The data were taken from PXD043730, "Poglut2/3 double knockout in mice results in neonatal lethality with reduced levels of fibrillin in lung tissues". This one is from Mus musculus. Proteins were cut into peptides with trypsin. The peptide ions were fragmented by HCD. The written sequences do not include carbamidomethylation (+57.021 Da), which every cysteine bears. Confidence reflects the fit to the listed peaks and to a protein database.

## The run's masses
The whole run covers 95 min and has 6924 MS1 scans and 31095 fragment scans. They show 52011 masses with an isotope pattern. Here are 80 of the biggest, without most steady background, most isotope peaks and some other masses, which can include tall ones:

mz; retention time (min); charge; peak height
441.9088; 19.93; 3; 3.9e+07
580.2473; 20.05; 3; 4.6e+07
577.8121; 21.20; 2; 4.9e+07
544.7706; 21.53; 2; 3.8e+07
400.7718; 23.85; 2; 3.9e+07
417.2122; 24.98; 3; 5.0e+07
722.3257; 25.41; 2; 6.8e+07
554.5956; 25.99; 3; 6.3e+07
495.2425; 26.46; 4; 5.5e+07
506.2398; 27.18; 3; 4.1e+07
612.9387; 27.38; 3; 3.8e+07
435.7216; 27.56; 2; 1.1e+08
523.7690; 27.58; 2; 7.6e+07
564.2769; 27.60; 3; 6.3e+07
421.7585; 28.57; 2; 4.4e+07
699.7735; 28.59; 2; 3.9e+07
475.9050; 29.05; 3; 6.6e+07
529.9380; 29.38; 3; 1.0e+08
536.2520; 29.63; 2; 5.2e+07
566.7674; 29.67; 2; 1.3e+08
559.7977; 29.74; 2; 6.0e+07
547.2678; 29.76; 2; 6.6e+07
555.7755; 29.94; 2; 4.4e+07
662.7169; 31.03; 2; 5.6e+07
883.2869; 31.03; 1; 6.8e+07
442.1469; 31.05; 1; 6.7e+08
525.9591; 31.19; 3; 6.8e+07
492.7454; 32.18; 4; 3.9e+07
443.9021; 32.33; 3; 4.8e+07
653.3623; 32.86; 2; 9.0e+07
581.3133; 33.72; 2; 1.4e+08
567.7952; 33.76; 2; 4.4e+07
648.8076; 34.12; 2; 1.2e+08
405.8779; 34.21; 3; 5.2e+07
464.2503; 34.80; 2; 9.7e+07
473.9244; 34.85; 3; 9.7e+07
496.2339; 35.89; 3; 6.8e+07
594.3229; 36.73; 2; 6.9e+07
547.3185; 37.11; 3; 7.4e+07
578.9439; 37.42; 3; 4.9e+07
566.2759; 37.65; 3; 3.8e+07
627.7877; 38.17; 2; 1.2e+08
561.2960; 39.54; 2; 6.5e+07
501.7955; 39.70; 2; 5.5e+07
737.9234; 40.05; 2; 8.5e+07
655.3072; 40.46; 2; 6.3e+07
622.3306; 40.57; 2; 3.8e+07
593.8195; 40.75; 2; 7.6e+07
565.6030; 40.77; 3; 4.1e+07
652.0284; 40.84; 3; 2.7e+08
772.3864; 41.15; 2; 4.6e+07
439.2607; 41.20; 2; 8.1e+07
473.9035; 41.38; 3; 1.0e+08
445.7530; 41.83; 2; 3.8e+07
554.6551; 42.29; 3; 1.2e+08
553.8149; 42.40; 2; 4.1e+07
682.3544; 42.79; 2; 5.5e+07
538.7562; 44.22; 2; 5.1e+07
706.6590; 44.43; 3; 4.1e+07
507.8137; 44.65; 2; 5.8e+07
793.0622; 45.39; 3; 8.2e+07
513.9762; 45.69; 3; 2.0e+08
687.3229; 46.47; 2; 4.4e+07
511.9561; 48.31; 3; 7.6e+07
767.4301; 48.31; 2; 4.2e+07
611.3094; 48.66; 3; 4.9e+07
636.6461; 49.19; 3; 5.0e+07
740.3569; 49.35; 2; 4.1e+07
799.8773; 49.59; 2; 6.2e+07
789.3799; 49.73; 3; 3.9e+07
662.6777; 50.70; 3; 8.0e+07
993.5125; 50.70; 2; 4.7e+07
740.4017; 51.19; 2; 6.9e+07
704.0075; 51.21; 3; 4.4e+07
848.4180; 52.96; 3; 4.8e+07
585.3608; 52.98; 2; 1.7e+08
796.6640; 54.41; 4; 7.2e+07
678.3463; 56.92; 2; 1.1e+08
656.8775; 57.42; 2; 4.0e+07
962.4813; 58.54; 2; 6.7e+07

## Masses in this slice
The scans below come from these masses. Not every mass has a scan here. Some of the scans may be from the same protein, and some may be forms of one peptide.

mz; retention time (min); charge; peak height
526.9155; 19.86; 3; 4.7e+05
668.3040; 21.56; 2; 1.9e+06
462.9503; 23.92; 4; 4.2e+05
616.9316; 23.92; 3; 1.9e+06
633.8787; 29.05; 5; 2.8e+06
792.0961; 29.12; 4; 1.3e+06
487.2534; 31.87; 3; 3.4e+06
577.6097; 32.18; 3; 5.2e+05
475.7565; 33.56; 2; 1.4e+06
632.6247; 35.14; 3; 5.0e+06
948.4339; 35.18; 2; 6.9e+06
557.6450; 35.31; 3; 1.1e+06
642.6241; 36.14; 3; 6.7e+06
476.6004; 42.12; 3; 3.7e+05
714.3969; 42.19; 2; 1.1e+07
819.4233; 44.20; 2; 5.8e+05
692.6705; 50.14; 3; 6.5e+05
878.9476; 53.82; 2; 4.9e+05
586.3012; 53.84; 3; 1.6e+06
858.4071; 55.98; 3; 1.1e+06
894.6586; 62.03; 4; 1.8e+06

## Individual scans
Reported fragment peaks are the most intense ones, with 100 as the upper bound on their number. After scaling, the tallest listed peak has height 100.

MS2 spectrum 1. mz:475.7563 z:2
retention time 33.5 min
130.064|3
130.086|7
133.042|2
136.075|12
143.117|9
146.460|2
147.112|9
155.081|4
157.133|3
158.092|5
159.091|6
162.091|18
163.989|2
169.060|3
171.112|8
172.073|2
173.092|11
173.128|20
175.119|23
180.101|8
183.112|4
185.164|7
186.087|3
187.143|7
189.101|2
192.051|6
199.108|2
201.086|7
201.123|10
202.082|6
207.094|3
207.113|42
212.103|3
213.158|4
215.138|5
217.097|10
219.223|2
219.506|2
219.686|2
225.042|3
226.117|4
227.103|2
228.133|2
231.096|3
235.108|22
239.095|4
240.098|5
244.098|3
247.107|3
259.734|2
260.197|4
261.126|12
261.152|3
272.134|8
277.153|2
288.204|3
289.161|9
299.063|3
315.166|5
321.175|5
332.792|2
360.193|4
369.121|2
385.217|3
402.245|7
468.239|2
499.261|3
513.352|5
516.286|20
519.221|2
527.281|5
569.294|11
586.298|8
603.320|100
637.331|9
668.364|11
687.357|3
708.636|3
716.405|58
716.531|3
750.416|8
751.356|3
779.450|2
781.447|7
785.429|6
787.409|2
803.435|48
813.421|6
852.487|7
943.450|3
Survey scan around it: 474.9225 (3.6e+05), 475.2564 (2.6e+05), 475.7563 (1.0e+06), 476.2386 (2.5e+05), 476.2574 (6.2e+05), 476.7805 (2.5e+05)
Suggested sequence: FSISNINR (prob. 99%)
From: Thrombospondin-2 (Thbs2, Q03350)
Peak labels:
603.320: y5+
716.405: y6+
803.435: y7+
207.113: a2+
175.119: y1+
235.108: b2+
173.128: internal SI-CO
516.286: y4+
217.097: b2-H2O+
201.123: internal SI
289.161: y2+
272.134: y2-NH3+
586.298: y5-NH3+
402.245: y3+
202.082: internal SN
785.429: y7-H2O+
315.166: internal ISN
158.092: y1-NH3+
183.112: internal SI-H2O
385.217: y3-NH3+
499.261: y4-NH3+
228.133: internal NI

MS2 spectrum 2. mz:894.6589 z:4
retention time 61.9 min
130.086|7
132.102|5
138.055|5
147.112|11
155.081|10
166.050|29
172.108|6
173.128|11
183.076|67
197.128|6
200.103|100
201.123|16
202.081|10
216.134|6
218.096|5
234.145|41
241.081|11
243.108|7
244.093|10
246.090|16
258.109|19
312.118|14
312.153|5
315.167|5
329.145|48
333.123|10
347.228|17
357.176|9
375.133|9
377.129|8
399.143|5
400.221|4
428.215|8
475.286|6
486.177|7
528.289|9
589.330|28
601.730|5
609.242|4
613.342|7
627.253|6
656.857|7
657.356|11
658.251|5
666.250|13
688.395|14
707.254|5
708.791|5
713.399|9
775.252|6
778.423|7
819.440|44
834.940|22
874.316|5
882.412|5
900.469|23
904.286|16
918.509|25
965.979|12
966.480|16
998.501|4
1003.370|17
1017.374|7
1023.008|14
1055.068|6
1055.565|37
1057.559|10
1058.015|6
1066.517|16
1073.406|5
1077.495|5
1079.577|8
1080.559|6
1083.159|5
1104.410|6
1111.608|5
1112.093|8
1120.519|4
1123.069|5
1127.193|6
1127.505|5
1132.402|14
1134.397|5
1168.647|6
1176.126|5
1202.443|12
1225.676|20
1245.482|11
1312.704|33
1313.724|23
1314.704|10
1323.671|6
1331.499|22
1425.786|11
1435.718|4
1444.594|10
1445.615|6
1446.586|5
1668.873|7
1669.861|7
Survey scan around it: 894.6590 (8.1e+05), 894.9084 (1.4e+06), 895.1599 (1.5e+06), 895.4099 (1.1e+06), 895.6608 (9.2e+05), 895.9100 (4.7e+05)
Suggested sequence: AQEVCTHSCEELSNMMNELSGLHVMVNQLSK (prob. 99%)
From: Thrombospondin-2 (Thbs2, Q03350)
Peak labels:
200.103: b2+
183.076: b2-NH3+
329.145: b3+
819.440: y7+
234.145: y2+
1055.565: y9+
1312.704: y12+
589.330: y5+
918.509: y8+
900.469: y16++
1331.499: b11+
834.940: y15++
1225.676: y11+
258.109: internal QE
347.228: y3+
201.123: internal LS
246.090: internal NM
966.480: y17++ isotope
1066.517: y19++
312.118: b3-NH3+
688.395: y6+
1023.008: y18++
666.250: b11++
965.979: y17++
1202.443: b10+
1425.786: y13+
147.112: y1+
173.128: internal LS-CO
657.356: y12++ isotope
202.081: internal SN
333.123: internal SNM
1444.594: b12+
244.093: internal NE
357.176: internal QEV
528.289: y9++
375.133: internal MNE
713.399: y13++
428.215: b4+
377.129: internal NMM
130.086: y1-NH3+
486.177: internal CTHS
656.857: y12++
243.108: internal NQ
613.342: y11++
1668.873: y15+
475.286: y4+
216.134: y2-H2O+
1058.015: y19-NH3++
1168.647: y10+
172.108: a2+
601.730: b10++
399.143: internal CTH
315.167: internal LSN
218.096: internal NM-CO
1083.159: y28+++
1073.406: b9+
1123.069: y20++
400.221: a4+

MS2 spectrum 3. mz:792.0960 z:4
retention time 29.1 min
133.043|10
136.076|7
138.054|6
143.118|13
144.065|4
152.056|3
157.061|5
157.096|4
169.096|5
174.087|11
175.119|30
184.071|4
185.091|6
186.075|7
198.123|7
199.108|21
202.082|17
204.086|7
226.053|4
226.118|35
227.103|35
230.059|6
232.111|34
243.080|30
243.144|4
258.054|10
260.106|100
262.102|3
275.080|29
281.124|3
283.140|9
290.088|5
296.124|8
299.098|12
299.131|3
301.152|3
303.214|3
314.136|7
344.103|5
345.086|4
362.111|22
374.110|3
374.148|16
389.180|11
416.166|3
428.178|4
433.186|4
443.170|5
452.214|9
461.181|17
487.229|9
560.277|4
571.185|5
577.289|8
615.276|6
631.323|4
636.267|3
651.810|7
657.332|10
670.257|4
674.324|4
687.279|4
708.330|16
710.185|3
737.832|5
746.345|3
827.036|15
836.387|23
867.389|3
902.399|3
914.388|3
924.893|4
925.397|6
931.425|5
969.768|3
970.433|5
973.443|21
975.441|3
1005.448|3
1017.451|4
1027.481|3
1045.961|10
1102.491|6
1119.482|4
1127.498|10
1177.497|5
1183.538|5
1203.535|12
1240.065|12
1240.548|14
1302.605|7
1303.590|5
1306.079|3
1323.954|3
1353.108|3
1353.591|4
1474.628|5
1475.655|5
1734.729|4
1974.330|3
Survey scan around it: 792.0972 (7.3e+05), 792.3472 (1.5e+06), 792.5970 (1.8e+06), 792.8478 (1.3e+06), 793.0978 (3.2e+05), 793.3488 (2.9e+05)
Suggested sequence: VCNSPEPQYGGKDCVGDVTEHQMCNKR (prob. 99%)
From: Thrombospondin-2 (Thbs2, Q03350)
Peak labels:
260.106: b2+
226.118: internal PQ
227.103: internal PE
232.111: a2+
175.119: y1+
275.080: internal CN
836.387: y6+
362.111: internal CNS
199.108: internal PE-CO
973.443: y7+
461.181: b4+
202.082: internal NS
708.330: y5+
374.148: b3+
827.036: y21+++
1240.065: y21++
1203.535: y9+
174.087: internal NS-CO
389.180: internal PQY
133.043: immonium C(cam)
1045.961: y18++
1127.498: y19++
452.214: internal PEPQ
487.229: y7++
296.124: internal SPE-H2O
577.289: y4+
314.136: internal SPE
651.810: y10++
198.123: internal PQ-CO
1302.605: y10+
136.076: immonium Y
615.276: internal PEPQY
185.091: internal SP
1102.491: y8+
925.397: y15++ isotope
344.103: internal CNS-H2O
931.425: y24+++
737.832: y12++
443.170: b4-H2O+
428.178: internal NSPE
687.279: b6+
631.323: internal PQYGGK
157.096: internal VG
1017.451: y17++
184.071: internal NS-H2O
243.144: internal NK
670.257: b6-NH3+
924.893: y15++
433.186: a4+
902.399: y23+++
1353.108: y23++
867.389: y14++
303.214: y2+
301.152: internal GKD

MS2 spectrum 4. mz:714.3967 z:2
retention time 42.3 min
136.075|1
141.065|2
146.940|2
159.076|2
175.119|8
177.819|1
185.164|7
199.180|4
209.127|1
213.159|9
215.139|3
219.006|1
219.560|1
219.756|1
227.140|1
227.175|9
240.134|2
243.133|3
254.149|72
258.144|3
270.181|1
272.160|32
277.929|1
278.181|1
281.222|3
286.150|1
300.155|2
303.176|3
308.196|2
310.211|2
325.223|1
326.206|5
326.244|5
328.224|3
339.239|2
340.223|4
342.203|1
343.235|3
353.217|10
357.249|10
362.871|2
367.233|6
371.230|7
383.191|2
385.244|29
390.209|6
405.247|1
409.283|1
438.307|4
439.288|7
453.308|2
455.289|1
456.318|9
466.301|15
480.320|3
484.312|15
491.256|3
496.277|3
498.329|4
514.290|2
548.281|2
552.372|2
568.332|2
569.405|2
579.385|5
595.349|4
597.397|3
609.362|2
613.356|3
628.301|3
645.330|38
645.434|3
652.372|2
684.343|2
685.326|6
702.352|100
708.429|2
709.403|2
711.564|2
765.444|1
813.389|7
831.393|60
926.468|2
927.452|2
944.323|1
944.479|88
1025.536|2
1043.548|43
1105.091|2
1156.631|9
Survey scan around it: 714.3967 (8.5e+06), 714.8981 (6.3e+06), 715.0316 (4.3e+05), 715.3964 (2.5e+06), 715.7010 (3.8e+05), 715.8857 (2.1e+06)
Suggested sequence: GTLLVLEGPGTSQR (prob. 99%)
From: Thrombospondin-2 (Thbs2, Q03350)
Peak labels:
702.352: y7+
944.479: y9+
254.149: b3-H2O+
831.393: y8+
1043.548: y10+
645.330: y6+
272.160: b3+
385.244: b4+
466.301: b5-H2O+
484.312: b5+
357.249: a4+
213.159: internal LV
227.175: internal LL
1156.631: y11+
456.318: a5+
175.119: y1+
185.164: internal LV-CO
813.389: y8-H2O+
367.233: b4-H2O+
685.326: y7-NH3+
390.209: y3+
326.244: internal LLV
579.385: b6-H2O+
199.180: internal LL-CO
215.139: internal TL
491.256: y4+
328.224: internal TLL
597.397: b6+
303.176: y2+
628.301: y6-NH3+
243.133: internal LE
569.405: a6+
684.343: y7-H2O+
141.065: b2-H2O+
1025.536: y10-H2O+
926.468: y9-H2O+
310.211: internal TLL-H2O
927.452: y9-NH3+
159.076: b2+
548.281: y5+
708.429: b7-H2O+
300.155: internal LEG
455.289: internal LVLE
765.444: b8-H2O+
286.150: y2-NH3+
342.203: internal VLE

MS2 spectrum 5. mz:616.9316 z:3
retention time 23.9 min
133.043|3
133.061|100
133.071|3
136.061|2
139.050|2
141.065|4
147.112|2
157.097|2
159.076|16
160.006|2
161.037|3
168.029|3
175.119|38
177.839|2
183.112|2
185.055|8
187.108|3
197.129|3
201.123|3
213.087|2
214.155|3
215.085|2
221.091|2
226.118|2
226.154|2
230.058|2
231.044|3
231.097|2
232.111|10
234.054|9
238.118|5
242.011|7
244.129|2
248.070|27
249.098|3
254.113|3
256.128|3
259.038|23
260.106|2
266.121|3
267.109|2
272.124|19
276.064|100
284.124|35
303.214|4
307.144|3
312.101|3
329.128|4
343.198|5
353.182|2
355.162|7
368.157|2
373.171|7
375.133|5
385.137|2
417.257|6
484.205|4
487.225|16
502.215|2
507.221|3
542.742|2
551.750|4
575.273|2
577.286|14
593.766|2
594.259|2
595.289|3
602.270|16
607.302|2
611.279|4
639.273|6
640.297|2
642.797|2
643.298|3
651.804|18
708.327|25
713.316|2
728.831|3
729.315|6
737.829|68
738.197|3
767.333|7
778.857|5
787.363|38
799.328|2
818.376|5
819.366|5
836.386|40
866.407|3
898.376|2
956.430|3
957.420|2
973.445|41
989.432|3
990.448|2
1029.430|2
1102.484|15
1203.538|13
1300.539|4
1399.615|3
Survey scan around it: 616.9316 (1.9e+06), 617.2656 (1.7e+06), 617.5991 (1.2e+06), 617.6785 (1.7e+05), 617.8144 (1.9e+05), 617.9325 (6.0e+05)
Against scan 3, the neutral mass is about 1316.58 Da lighter. The peaks in common include scan 3's y5+, y6+, y7+, y7++, y8+, y9+, y10++ and y12++.
Suggested sequence: DCVGDVTEHQMCNKR (prob. 99%)
From: Thrombospondin-2 (Thbs2, Q03350)
Peak labels:
276.064: b2+
737.829: y12++
973.445: y7+
836.386: y6+
175.119: y1+
787.363: y13++
248.070: a2+
708.327: y5+
272.124: internal VGD
651.804: y10++
602.270: y9++
487.225: y7++
1102.484: y8+
577.286: y4+
1203.538: y9+
232.111: internal CV-CO
373.171: internal GDVT
729.315: y12-NH3++
417.257: y3+
819.366: y6-NH3+
375.133: b3+
778.857: y13-NH3++
551.750: y8++
303.214: y2+
728.831: y12-H2O++
249.098: internal EH-H2O
133.043: immonium C(cam)
1399.615: y11-H2O+
201.123: internal VT
643.298: y10-NH3++
368.157: internal TEH
267.109: internal EH
183.112: internal VT-H2O
157.097: internal VG
213.087: internal TE-H2O
231.097: internal TE
542.742: y8-H2O++
642.797: y10-H2O++
260.106: internal CV

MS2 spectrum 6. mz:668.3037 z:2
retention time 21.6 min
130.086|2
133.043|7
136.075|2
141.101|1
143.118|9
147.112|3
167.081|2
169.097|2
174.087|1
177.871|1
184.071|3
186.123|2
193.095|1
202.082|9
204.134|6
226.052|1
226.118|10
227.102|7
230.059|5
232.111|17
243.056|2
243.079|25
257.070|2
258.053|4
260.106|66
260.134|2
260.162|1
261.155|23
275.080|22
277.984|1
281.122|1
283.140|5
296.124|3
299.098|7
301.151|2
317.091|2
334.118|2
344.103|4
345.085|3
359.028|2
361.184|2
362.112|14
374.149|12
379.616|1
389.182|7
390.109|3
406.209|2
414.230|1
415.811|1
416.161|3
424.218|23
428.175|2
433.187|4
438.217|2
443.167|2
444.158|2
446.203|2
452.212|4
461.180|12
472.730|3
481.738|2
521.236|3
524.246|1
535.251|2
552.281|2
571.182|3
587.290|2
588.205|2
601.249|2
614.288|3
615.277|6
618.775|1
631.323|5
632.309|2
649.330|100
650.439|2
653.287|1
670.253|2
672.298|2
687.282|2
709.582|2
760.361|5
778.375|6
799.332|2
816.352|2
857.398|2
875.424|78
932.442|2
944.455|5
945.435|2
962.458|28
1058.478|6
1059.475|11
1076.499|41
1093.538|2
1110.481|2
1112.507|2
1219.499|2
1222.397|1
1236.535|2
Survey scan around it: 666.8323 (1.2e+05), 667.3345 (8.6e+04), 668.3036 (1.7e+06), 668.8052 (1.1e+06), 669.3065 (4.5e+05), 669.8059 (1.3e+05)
Relative to scan 3, the neutral mass is about 1829.76 Da lighter. Recurring here: scan 3's b2+, b3+, b4+ and b6+. Moved by the same mass, divided by the ion's charge: scan 3's y23++ to 438.217 (y8++ here).
Suggested sequence: VCNSPEPQYGGK (prob. 99%)
From: Thrombospondin-2 (Thbs2, Q03350)
Peak labels:
649.330: y6+
875.424: y8+
260.106: b2+
1076.499: y10+
962.458: y9+
424.218: y4+
261.155: y3+
275.080: internal CN
232.111: a2+
362.112: internal CNS
461.180: b4+
374.149: b3+
1059.475: y10-NH3+
226.118: internal PQ
202.082: internal NS
389.182: internal PQY
133.043: immonium C(cam)
227.102: internal PE
204.134: y2+
778.375: y7+
1058.478: y10-H2O+
615.277: internal PEPQY
944.455: y9-H2O+
760.361: y7-H2O+
344.103: internal CNS-H2O
433.187: a4+
452.212: internal PEPQ
184.071: internal NS-H2O
472.730: y9-H2O++
147.112: y1+
672.298: internal PEPQYG
130.086: y1-NH3+
186.123: y2-H2O+
438.217: y8++
552.281: y5+
1219.499: y11-NH3+
1236.535: y11+
446.203: internal PQYG
632.309: y6-NH3+
136.075: immonium Y
444.158: b4-NH3+
481.738: y9++
945.435: y9-NH3+
535.251: y5-NH3+
406.209: y4-H2O+
443.167: b4-H2O+
687.282: b6+
670.253: b6-NH3+
428.175: internal NSPE
618.775: y11++
174.087: internal NS-CO

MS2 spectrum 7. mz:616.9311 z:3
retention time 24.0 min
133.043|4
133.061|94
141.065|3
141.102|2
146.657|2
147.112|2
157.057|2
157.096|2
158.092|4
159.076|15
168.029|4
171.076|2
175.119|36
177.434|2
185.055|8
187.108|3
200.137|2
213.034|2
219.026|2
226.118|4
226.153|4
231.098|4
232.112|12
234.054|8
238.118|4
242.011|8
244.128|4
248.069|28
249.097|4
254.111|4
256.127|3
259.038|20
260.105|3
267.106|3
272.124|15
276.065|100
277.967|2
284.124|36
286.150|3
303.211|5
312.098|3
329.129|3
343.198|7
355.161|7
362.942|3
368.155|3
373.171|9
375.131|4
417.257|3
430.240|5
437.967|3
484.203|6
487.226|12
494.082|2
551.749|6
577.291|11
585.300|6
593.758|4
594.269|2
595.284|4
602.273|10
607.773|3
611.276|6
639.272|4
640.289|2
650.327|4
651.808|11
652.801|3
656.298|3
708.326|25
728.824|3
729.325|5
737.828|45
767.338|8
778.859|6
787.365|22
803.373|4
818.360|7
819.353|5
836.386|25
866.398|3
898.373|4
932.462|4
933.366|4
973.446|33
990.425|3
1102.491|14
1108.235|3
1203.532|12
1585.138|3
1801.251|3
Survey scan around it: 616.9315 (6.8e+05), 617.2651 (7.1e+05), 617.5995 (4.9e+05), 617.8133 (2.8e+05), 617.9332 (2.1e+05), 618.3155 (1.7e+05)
Same precursor as scan 5 and at about the same time. The peaks in common include scan 5's y7++, y8+, y8++, y9+, y9++, y10++, y12++ and y13++.
Suggested sequence: DCVGDVTEHQMCNKR (prob. 99%)
From: Thrombospondin-2 (Thbs2, Q03350)
Peak labels:
276.065: b2+
737.828: y12++
175.119: y1+
973.446: y7+
248.069: a2+
708.326: y5+
836.386: y6+
787.365: y13++
272.124: internal VGD
1102.491: y8+
487.226: y7++
1203.532: y9+
232.112: internal CV-CO
577.291: y4+
651.808: y10++
602.273: y9++
373.171: internal GDVT
551.749: y8++
778.859: y13-NH3++
819.353: y6-NH3+
303.211: y2+
729.325: y12-NH3++
133.043: immonium C(cam)
375.131: b3+
593.758: y9-NH3++
231.098: internal TE
158.092: y1-NH3+
728.824: y12-H2O++
260.105: internal CV
417.257: y3+
368.155: internal TEH
157.096: internal VG

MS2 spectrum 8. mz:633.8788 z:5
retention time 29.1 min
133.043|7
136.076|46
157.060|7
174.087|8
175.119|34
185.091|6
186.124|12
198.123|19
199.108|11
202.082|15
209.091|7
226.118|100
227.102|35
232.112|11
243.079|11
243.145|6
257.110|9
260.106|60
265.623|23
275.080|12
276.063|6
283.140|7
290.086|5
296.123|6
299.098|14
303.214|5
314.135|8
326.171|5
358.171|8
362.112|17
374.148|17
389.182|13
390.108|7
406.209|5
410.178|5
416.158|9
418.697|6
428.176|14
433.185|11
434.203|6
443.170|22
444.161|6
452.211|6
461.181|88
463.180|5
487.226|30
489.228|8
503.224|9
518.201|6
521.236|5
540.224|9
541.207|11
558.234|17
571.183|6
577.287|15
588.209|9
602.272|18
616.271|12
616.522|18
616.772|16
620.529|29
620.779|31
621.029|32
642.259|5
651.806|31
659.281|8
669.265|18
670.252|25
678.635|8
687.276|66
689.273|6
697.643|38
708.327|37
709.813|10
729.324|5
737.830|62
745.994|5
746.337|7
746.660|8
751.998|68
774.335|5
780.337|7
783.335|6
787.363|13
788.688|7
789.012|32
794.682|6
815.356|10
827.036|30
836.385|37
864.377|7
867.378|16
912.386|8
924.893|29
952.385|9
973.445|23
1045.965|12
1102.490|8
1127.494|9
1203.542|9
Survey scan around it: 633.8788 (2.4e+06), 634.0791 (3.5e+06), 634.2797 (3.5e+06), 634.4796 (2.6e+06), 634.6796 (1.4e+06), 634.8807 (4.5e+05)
The same neutral mass as scan 3, in a different charge state and at about the same time. The peaks in common include scan 3's y9+, y10++, y12++, y14++, y15++, y18++, y19++ and y21+++.
Suggested sequence: VCNSPEPQYGGKDCVGDVTEHQMCNKR (prob. 99%)
From: Thrombospondin-2 (Thbs2, Q03350)
Peak labels:
226.118: internal PQ
461.181: b4+
751.998: y19+++
687.276: b6+
737.830: y12++
260.106: b2+
136.076: immonium Y
697.643: y18+++
836.385: y6+
708.327: y5+
227.102: internal PE
175.119: y1+
651.806: y10++
487.226: y7++
827.036: y21+++
924.893: y15++
670.252: b6-NH3+
973.445: y7+
443.170: b4-H2O+
198.123: internal PQ-CO
602.272: y9++
669.265: b6-H2O+
362.112: internal CNS
374.148: b3+
558.234: b5+
867.378: y14++
202.082: internal NS
577.287: y4+
428.176: internal NSPE
787.363: y13++
389.182: internal PQY
186.124: internal GK
275.080: internal CN
1045.965: y18++
232.112: a2+
541.207: b5-NH3+
199.108: internal PE-CO
433.185: a4+
1127.494: y19++
540.224: b5-H2O+
503.224: internal KDCV
1203.542: y9+
1102.490: y8+
678.635: y17+++
912.386: b8+
659.281: a6+
174.087: internal NS-CO
358.171: internal GGKD
314.135: internal SPE
133.043: immonium C(cam)
209.091: internal PE-H2O
794.682: y20+++
418.697: y6++
276.063: internal DC
452.211: internal PEPQ
243.145: internal NK
296.123: internal SPE-H2O
185.091: internal SP
406.209: internal YGGK
303.214: y2+

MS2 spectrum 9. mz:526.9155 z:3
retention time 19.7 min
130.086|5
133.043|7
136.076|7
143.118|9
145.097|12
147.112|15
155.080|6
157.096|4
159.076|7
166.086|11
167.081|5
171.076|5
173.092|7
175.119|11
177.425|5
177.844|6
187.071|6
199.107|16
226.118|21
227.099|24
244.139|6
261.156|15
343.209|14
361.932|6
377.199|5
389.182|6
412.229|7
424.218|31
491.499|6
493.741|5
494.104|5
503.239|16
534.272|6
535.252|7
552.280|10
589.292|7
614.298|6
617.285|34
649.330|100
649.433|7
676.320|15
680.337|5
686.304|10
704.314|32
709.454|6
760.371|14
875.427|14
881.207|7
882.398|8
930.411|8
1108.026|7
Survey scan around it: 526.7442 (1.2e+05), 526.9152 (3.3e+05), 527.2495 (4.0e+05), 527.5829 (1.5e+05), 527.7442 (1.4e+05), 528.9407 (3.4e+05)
Against scan 6, the neutral mass is about 243.13 Da heavier. Shared peaks include that scan's y1+, y3+, y4+, y5+, y6+ and y8+. Moved by the same mass: that scan's b2+ to 503.239 (b4+ here), b3+ to 617.285 (b5+ here), b4+ to 704.314 (b6+ here), b6+ to 930.411 (b8+ here).
Suggested sequence: SRVCNSPEPQYGGK (prob. 99%)
From: Thrombospondin-2 (Thbs2, Q03350)
Peak labels:
649.330: y6+
617.285: b5+
704.314: b6+
424.218: y4+
226.118: internal PQ
503.239: b4+
676.320: a6+
261.156: y3+
147.112: y1+
343.209: b3+
875.427: y8+
760.371: y7-H2O+
552.280: y5+
686.304: b6-H2O+
930.411: b8+
133.043: immonium C(cam)
535.252: y5-NH3+
136.076: immonium Y
589.292: a5+
244.139: b2+
389.182: internal PQY
130.086: y1-NH3+

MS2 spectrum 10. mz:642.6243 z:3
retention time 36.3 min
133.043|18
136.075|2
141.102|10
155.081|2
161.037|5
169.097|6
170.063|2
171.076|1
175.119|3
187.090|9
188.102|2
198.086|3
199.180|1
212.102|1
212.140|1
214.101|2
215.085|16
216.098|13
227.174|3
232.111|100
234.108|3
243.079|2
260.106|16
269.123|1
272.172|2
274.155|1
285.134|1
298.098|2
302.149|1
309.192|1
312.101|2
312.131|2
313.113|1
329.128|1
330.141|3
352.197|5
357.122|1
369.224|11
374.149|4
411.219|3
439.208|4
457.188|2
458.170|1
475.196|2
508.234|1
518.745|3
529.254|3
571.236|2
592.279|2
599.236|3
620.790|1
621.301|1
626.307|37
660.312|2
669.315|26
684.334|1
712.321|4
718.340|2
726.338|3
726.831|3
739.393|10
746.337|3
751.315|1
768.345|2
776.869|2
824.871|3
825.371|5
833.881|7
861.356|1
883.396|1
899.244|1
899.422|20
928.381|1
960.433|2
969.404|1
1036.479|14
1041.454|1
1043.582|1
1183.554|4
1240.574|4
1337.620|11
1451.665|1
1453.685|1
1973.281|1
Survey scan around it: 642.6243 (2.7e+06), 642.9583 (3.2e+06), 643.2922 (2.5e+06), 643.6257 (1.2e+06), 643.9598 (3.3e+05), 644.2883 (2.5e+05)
Suggested sequence: CVNTNPGFHCLPCPPR (prob. 99%)
From: Thrombospondin-2 (Thbs2, Q03350)
Peak labels:
232.111: a2+
626.307: y5+
669.315: y11++
899.422: y7+
133.043: a1+
260.106: b2+
1036.479: y8+
216.098: internal NT
1337.620: y11+
369.224: y3+
739.393: y6+
833.881: y14++
825.371: y14-NH3++
352.197: y3-NH3+
374.149: b3+
1240.574: y10+
712.321: internal PGFHCL
439.208: internal PGFH
1183.554: y9+
518.745: y8++
175.119: y1+
198.086: internal NT-H2O
726.338: y12++
824.871: y14-H2O++
529.254: y4+
599.236: internal PGFHC
330.141: internal NTN
155.081: internal PG
272.172: y2+
188.102: internal NT-CO
768.345: y13-NH3++
298.098: internal HC
475.196: b4+
592.279: y9++
457.188: b4-H2O+
312.131: internal NTN-H2O
269.123: internal NPG
620.790: y10++
302.149: internal PGF
212.102: internal NP
458.170: b4-NH3+
357.122: b3-NH3+
285.134: internal FH
1451.665: y12+
508.234: internal HCLP

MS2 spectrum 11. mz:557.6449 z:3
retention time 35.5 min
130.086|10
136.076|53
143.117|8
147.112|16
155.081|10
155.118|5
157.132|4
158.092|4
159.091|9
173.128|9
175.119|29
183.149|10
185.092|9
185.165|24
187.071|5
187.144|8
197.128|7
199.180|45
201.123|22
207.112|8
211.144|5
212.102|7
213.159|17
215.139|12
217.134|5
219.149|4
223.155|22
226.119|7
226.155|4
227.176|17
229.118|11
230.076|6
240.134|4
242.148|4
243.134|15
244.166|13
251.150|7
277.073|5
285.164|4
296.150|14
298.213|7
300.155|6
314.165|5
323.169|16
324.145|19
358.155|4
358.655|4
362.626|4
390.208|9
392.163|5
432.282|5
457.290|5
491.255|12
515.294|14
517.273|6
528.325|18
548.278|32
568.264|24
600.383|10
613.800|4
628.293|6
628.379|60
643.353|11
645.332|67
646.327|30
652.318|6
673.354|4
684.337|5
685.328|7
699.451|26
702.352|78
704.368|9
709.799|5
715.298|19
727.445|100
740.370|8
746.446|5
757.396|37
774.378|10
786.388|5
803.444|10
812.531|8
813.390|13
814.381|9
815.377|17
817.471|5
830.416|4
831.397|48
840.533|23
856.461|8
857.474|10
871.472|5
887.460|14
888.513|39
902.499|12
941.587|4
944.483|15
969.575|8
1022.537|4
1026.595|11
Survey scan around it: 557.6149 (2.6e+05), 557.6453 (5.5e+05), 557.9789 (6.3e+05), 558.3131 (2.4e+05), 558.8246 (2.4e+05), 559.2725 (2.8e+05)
Compared with scan 4, this peptide measures about 243.13 Da heavier. Shared peaks include scan 4's y1+, y3+, y4+, y5+, y6+, y7+, y8+ and y9+. Shifted by that mass: scan 4's b3+ to 515.294 (b5+ here), b4+ to 628.379 (b6+ here), b5+ to 727.445 (b7+ here), b6+ to 840.533 (b8+ here).
Suggested sequence: SRGTLLVLEGPGTSQR (prob. 99%)
From: Thrombospondin-2 (Thbs2, Q03350)
Peak labels:
727.445: b7+
702.352: y7+
645.332: y6+
628.379: b6+
831.397: y8+
548.278: y5+
175.119: y1+
699.451: a7+
840.533: b8+
323.169: y6++
944.483: y9+
515.294: b5+
813.390: y8-H2O+
491.255: y4+
1026.595: b10+
600.383: a6+
390.208: y3+
969.575: b9+
812.531: a8+
212.102: internal GPG
685.328: y7-NH3+
300.155: internal LEG
684.337: y7-H2O+
314.165: y6-H2O++
158.092: y1-NH3+

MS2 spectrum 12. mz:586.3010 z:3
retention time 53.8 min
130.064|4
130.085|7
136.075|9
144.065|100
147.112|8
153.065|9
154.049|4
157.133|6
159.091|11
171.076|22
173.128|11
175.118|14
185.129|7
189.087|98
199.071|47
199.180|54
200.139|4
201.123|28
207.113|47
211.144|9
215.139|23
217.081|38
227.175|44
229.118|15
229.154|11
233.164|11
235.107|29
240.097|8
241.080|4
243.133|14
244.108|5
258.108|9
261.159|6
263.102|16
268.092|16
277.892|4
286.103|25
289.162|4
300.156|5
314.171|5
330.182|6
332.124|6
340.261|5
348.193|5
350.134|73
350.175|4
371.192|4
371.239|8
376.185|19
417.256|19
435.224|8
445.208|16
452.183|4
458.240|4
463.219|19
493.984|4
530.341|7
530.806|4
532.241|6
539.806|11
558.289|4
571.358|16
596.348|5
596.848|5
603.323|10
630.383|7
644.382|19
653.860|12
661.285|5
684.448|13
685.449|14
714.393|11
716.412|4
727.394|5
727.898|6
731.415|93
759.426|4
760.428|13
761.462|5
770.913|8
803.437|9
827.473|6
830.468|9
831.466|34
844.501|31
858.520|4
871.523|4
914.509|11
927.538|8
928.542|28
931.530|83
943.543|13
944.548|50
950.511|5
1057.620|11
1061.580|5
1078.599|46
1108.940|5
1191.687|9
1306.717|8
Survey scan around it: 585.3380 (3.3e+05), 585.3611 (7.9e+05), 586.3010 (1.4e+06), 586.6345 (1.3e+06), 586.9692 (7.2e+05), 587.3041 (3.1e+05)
Suggested sequence: DTSFDLFSISNINRK (prob. 99%)
From: Thrombospondin-2 (Thbs2, Q03350)
Peak labels:
189.087: a2+
731.415: y6+
931.530: y8+
350.134: internal SFD
199.071: b2-H2O+
1078.599: y9+
217.081: b2+
844.501: y7+
286.103: b3-H2O+
644.382: y5+
417.256: y3+
463.219: internal SFDL
376.185: internal FDL
653.860: y11++
539.806: y9++
914.509: y8-NH3+
714.393: y6-NH3+
1191.687: y10+
1306.717: y11+
147.112: y1+
435.224: internal FSIS
770.913: y13++
530.341: y4+
130.085: y1-NH3+
330.182: internal LFS-H2O
332.124: internal SFD-H2O
727.898: y12++ isotope
827.473: y7-NH3+
661.285: b6-H2O+
596.848: y10++ isotope
596.348: y10++
348.193: internal LFS
1061.580: y9-NH3+
727.394: y12++
530.806: y9-H2O++
Further peaks fit a co-eluting peptide: ILLAELEQLK, charge 2, m/z 585.36; its peaks: b2+ 227.175, b3+ 340.261, y5+ 630.383, y6+ 759.426, y8+ 943.543

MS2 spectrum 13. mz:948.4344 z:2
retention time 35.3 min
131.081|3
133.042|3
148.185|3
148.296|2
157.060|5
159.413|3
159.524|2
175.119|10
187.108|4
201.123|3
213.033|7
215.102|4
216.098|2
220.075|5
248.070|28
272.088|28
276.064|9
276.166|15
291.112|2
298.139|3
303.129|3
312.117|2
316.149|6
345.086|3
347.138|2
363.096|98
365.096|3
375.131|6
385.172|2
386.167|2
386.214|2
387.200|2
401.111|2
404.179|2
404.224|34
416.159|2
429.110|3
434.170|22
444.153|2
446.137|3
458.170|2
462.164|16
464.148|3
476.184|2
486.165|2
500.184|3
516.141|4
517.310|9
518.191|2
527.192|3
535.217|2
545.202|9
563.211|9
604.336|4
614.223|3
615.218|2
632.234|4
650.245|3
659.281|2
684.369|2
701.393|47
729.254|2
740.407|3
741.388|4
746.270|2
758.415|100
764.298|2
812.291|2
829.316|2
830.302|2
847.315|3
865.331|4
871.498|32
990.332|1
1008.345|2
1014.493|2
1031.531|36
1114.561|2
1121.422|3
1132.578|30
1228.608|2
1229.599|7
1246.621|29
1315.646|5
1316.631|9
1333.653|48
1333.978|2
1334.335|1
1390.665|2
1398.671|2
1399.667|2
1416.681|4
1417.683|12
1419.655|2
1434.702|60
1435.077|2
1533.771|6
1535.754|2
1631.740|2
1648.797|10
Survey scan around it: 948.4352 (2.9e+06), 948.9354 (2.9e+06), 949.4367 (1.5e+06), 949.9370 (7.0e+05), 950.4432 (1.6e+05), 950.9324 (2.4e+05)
Suggested sequence: SCDVTSNTCLGPSIQTR (prob. 99%)
From: Thrombospondin-2 (Thbs2, Q03350)
Peak labels:
758.415: y7+
363.096: b3+
1434.702: y13+
1333.653: y12+
701.393: y6+
1031.531: y9+
404.224: y3+
871.498: y8+
1132.578: y10+
1246.621: y11+
248.070: b2+
434.170: a4+
462.164: b4+
276.166: y2+
1417.683: y13-NH3+
175.119: y1+
1648.797: y15+
1316.631: y12-NH3+
545.202: b5-H2O+
563.211: b5+
276.064: internal CD
517.310: y4+
1229.599: y11-NH3+
375.131: internal CDV
1533.771: y14+
316.149: internal DVT
1315.646: y12-H2O+
220.075: a2+
632.234: b6-H2O+
1416.681: y13-H2O+
865.331: b8+
741.388: y7-NH3+
604.336: y5+
215.102: internal DV
187.108: internal DV-CO
650.245: b6+
740.407: y7-H2O+
303.129: internal TSN
201.123: internal VT
133.042: immonium C(cam)
1121.422: b10-NH3+
345.086: b3-H2O+
298.139: internal DVT-H2O
216.098: internal NT
444.153: b4-H2O+
386.214: y3-H2O+
404.179: internal TSNT
535.217: a5+
1114.561: y10-H2O+
1228.608: y11-H2O+
387.200: y3-NH3+
476.184: internal CDVT
684.369: y6-NH3+
1008.345: b9-NH3+
746.270: b7-H2O+

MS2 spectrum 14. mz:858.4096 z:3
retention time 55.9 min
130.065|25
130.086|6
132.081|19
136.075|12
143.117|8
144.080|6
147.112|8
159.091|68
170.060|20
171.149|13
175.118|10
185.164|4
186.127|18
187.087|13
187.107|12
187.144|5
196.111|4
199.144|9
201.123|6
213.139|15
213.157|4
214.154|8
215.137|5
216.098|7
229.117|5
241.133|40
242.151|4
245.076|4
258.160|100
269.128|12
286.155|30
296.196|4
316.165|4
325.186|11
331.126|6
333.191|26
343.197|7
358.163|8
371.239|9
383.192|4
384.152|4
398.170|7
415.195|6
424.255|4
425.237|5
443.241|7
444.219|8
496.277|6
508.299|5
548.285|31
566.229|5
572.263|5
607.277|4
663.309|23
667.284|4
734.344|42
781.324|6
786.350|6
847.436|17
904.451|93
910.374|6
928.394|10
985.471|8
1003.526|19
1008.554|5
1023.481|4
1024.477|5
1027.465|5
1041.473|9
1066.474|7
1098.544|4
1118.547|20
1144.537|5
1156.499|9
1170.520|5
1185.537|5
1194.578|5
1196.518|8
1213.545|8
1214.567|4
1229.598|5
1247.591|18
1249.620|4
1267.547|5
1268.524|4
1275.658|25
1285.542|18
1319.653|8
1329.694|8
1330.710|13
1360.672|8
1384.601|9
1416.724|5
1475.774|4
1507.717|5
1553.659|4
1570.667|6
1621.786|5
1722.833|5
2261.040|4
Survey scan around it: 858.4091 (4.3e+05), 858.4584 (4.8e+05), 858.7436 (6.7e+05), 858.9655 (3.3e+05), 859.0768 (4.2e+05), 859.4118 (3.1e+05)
Suggested sequence: WVEGNQHTNFLEDVGLADSQWK (prob. 99%)
From: Thrombospondin-2 (Thbs2, Q03350)
Peak labels:
258.160: a2+
904.451: y8+
159.091: immonium W
734.344: y6+
548.285: y4+
286.155: b2+
333.191: y2+
663.309: y5+
1118.547: y10+
1003.526: y9+
1247.591: y11+
847.436: y7+
1360.672: y12+
358.163: internal LED
147.112: y1+
1196.518: b10-NH3+
1213.545: b10+
444.219: y3-NH3+
985.471: y17-H2O++
1066.474: b9+
216.098: internal TN
443.241: y3-H2O+
201.123: internal VE-CO
1570.667: b13+
415.195: b3+
130.086: y1-NH3+
331.126: internal DSQ
1185.537: y21-NH3++
1229.598: y11-H2O+
1144.537: y20++
1507.717: y13+
1621.786: y14+
1722.833: y15+
229.117: internal VE
245.076: internal ED
242.151: internal GLA
1553.659: b13-NH3+
316.165: y2-NH3+
607.277: b10++

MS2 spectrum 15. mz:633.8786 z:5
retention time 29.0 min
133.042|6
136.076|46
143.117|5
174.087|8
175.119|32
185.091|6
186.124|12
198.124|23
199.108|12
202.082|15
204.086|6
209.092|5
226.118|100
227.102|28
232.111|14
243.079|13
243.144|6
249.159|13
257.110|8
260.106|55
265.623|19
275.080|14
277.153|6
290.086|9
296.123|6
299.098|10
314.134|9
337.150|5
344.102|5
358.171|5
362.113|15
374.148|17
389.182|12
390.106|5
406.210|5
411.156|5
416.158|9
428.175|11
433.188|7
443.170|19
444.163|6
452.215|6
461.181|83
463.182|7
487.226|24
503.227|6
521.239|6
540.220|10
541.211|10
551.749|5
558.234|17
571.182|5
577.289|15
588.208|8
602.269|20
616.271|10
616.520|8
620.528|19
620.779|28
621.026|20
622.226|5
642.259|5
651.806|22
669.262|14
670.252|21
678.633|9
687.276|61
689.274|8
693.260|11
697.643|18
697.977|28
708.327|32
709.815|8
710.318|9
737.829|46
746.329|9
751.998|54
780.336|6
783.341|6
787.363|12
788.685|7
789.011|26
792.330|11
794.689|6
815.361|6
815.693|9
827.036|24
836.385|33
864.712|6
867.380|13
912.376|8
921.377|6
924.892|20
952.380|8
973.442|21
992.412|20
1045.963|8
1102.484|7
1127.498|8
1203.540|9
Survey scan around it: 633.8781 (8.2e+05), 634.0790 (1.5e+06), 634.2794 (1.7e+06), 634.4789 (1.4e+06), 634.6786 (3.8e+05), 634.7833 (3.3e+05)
The same precursor as scan 8 and at about the same time. The peaks in common include scan 8's y15++, y17+++, y18++, y18+++, y19++, y19+++, y20+++ and y21+++.
Suggested sequence: VCNSPEPQYGGKDCVGDVTEHQMCNKR (prob. 99%)
From: Thrombospondin-2 (Thbs2, Q03350)
Peak labels:
226.118: internal PQ
461.181: b4+
687.276: b6+
260.106: b2+
751.998: y19+++
136.076: immonium Y
737.829: y12++
836.385: y6+
175.119: y1+
708.327: y5+
697.977: y18+++ isotope
227.102: internal PE
827.036: y21+++
487.226: y7++
198.124: internal PQ-CO
651.806: y10++
670.252: b6-NH3+
973.442: y7+
602.269: y9++
924.892: y15++
443.170: b4-H2O+
697.643: y18+++
558.234: b5+
374.148: b3+
362.113: internal CNS
202.082: internal NS
577.289: y4+
232.111: a2+
275.080: internal CN
669.262: b6-H2O+
867.380: y14++
787.363: y13++
389.182: internal PQY
199.108: internal PE-CO
186.124: internal GK
428.175: internal NSPE
541.211: b5-NH3+
540.220: b5-H2O+
314.134: internal SPE
1203.540: y9+
678.633: y17+++
1045.963: y18++
1127.498: y19++
174.087: internal NS-CO
433.188: a4+
1102.484: y8+
185.091: internal SP
503.227: internal KDCV
133.042: immonium C(cam)
243.144: internal NK
794.689: y20+++
296.123: internal SPE-H2O
452.215: internal PEPQ
358.171: internal GGKD
406.210: internal YGGK
209.092: internal PE-H2O
551.749: y8++
344.102: internal CNS-H2O
Further peaks fit a co-eluting peptide: YLAEVACGDDR, charge 2, m/z 634.78; its peaks: b2+ 277.153, y5+ 622.226, y6+ 693.260, y7+ 792.330, y8+ 921.377, y9+ 992.412

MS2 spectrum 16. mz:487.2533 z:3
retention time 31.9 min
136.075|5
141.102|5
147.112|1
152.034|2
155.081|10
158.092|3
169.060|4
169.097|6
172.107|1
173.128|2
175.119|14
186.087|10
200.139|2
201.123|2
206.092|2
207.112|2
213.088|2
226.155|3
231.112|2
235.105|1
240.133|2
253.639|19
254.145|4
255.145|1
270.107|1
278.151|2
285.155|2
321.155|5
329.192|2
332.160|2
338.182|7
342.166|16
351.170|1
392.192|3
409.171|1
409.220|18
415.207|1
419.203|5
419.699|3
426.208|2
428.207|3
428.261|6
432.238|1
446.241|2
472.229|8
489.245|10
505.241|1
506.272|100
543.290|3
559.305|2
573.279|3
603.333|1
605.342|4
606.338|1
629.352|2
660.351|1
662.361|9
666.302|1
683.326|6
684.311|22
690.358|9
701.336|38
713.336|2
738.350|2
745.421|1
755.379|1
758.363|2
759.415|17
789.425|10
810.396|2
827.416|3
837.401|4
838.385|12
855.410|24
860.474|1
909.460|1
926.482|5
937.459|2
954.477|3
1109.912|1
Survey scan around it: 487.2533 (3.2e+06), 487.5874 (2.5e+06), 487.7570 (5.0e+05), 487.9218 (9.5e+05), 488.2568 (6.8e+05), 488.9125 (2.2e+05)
Suggested sequence: QFRGPDPGVPAYR (prob. 99%)
From: Thrombospondin-2 (Thbs2, Q03350)
Peak labels:
506.272: y4+
701.336: b6+
855.410: b8+
684.311: b6-NH3+
253.639: y4++
409.220: y3+
759.415: y7+
342.166: b6-H2O++
175.119: y1+
838.385: b8-NH3+
489.245: y4-NH3+
155.081: internal GP
662.361: y6+
472.229: b4-NH3+
338.182: y2+
683.326: b6-H2O+
169.097: internal PA
321.155: y2-NH3+
136.075: immonium Y
141.102: internal PA-CO
419.203: b8-H2O++
926.482: a9+
837.401: b8-H2O+
605.342: y5+
954.477: b9+
158.092: y1-NH3+
827.416: a8+
428.207: b8++
392.192: y3-NH3+
419.699: b8-NH3++
426.208: internal RGPD
332.160: internal PAY
213.088: internal PD
937.459: b9-NH3+
207.112: internal AY-CO
270.107: internal GPD
415.207: b3-NH3+
235.105: internal AY
432.238: b3+
351.170: b6++

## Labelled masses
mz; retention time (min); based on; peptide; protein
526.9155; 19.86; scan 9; SRVCNSPEPQYGGK; Thbs2
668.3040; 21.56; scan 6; VCNSPEPQYGGK; Thbs2
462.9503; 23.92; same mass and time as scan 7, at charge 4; DCVGDVTEHQMCNKR; Thbs2
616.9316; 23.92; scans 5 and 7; DCVGDVTEHQMCNKR; Thbs2
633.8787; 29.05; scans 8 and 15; VCNSPEPQYGGKDCVGDVTEHQMCNKR; Thbs2
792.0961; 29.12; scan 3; VCNSPEPQYGGKDCVGDVTEHQMCNKR; Thbs2
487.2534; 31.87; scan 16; QFRGPDPGVPAYR; Thbs2
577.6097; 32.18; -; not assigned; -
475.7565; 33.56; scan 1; FSISNINR; Thbs2
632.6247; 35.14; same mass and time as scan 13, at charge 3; SCDVTSNTCLGPSIQTR; Thbs2
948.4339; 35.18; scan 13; SCDVTSNTCLGPSIQTR; Thbs2
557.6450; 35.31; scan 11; SRGTLLVLEGPGTSQR; Thbs2
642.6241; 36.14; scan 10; CVNTNPGFHCLPCPPR; Thbs2
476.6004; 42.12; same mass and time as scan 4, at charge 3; GTLLVLEGPGTSQR; Thbs2
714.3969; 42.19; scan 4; GTLLVLEGPGTSQR; Thbs2
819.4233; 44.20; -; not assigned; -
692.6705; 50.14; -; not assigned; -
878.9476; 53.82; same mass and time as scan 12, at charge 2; DTSFDLFSISNINRK; Thbs2
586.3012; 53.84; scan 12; DTSFDLFSISNINRK; Thbs2
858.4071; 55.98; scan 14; WVEGNQHTNFLEDVGLADSQWK; Thbs2
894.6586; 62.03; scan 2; AQEVCTHSCEELSNMMNELSGLHVMVNQLSK; Thbs2

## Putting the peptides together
- Scans 1, 2, 3, 4, 5, 6, 7, 8, 9, 10, 11, 12, 13, 14, 15 and 16: 13 peptides of Thrombospondin-2 (Thbs2, Q03350). These scans cover residues 24-38, 44-56, 96-111, 129-150, 262-292, 407-423, 518-546 and 610-625 of its 1172 residues.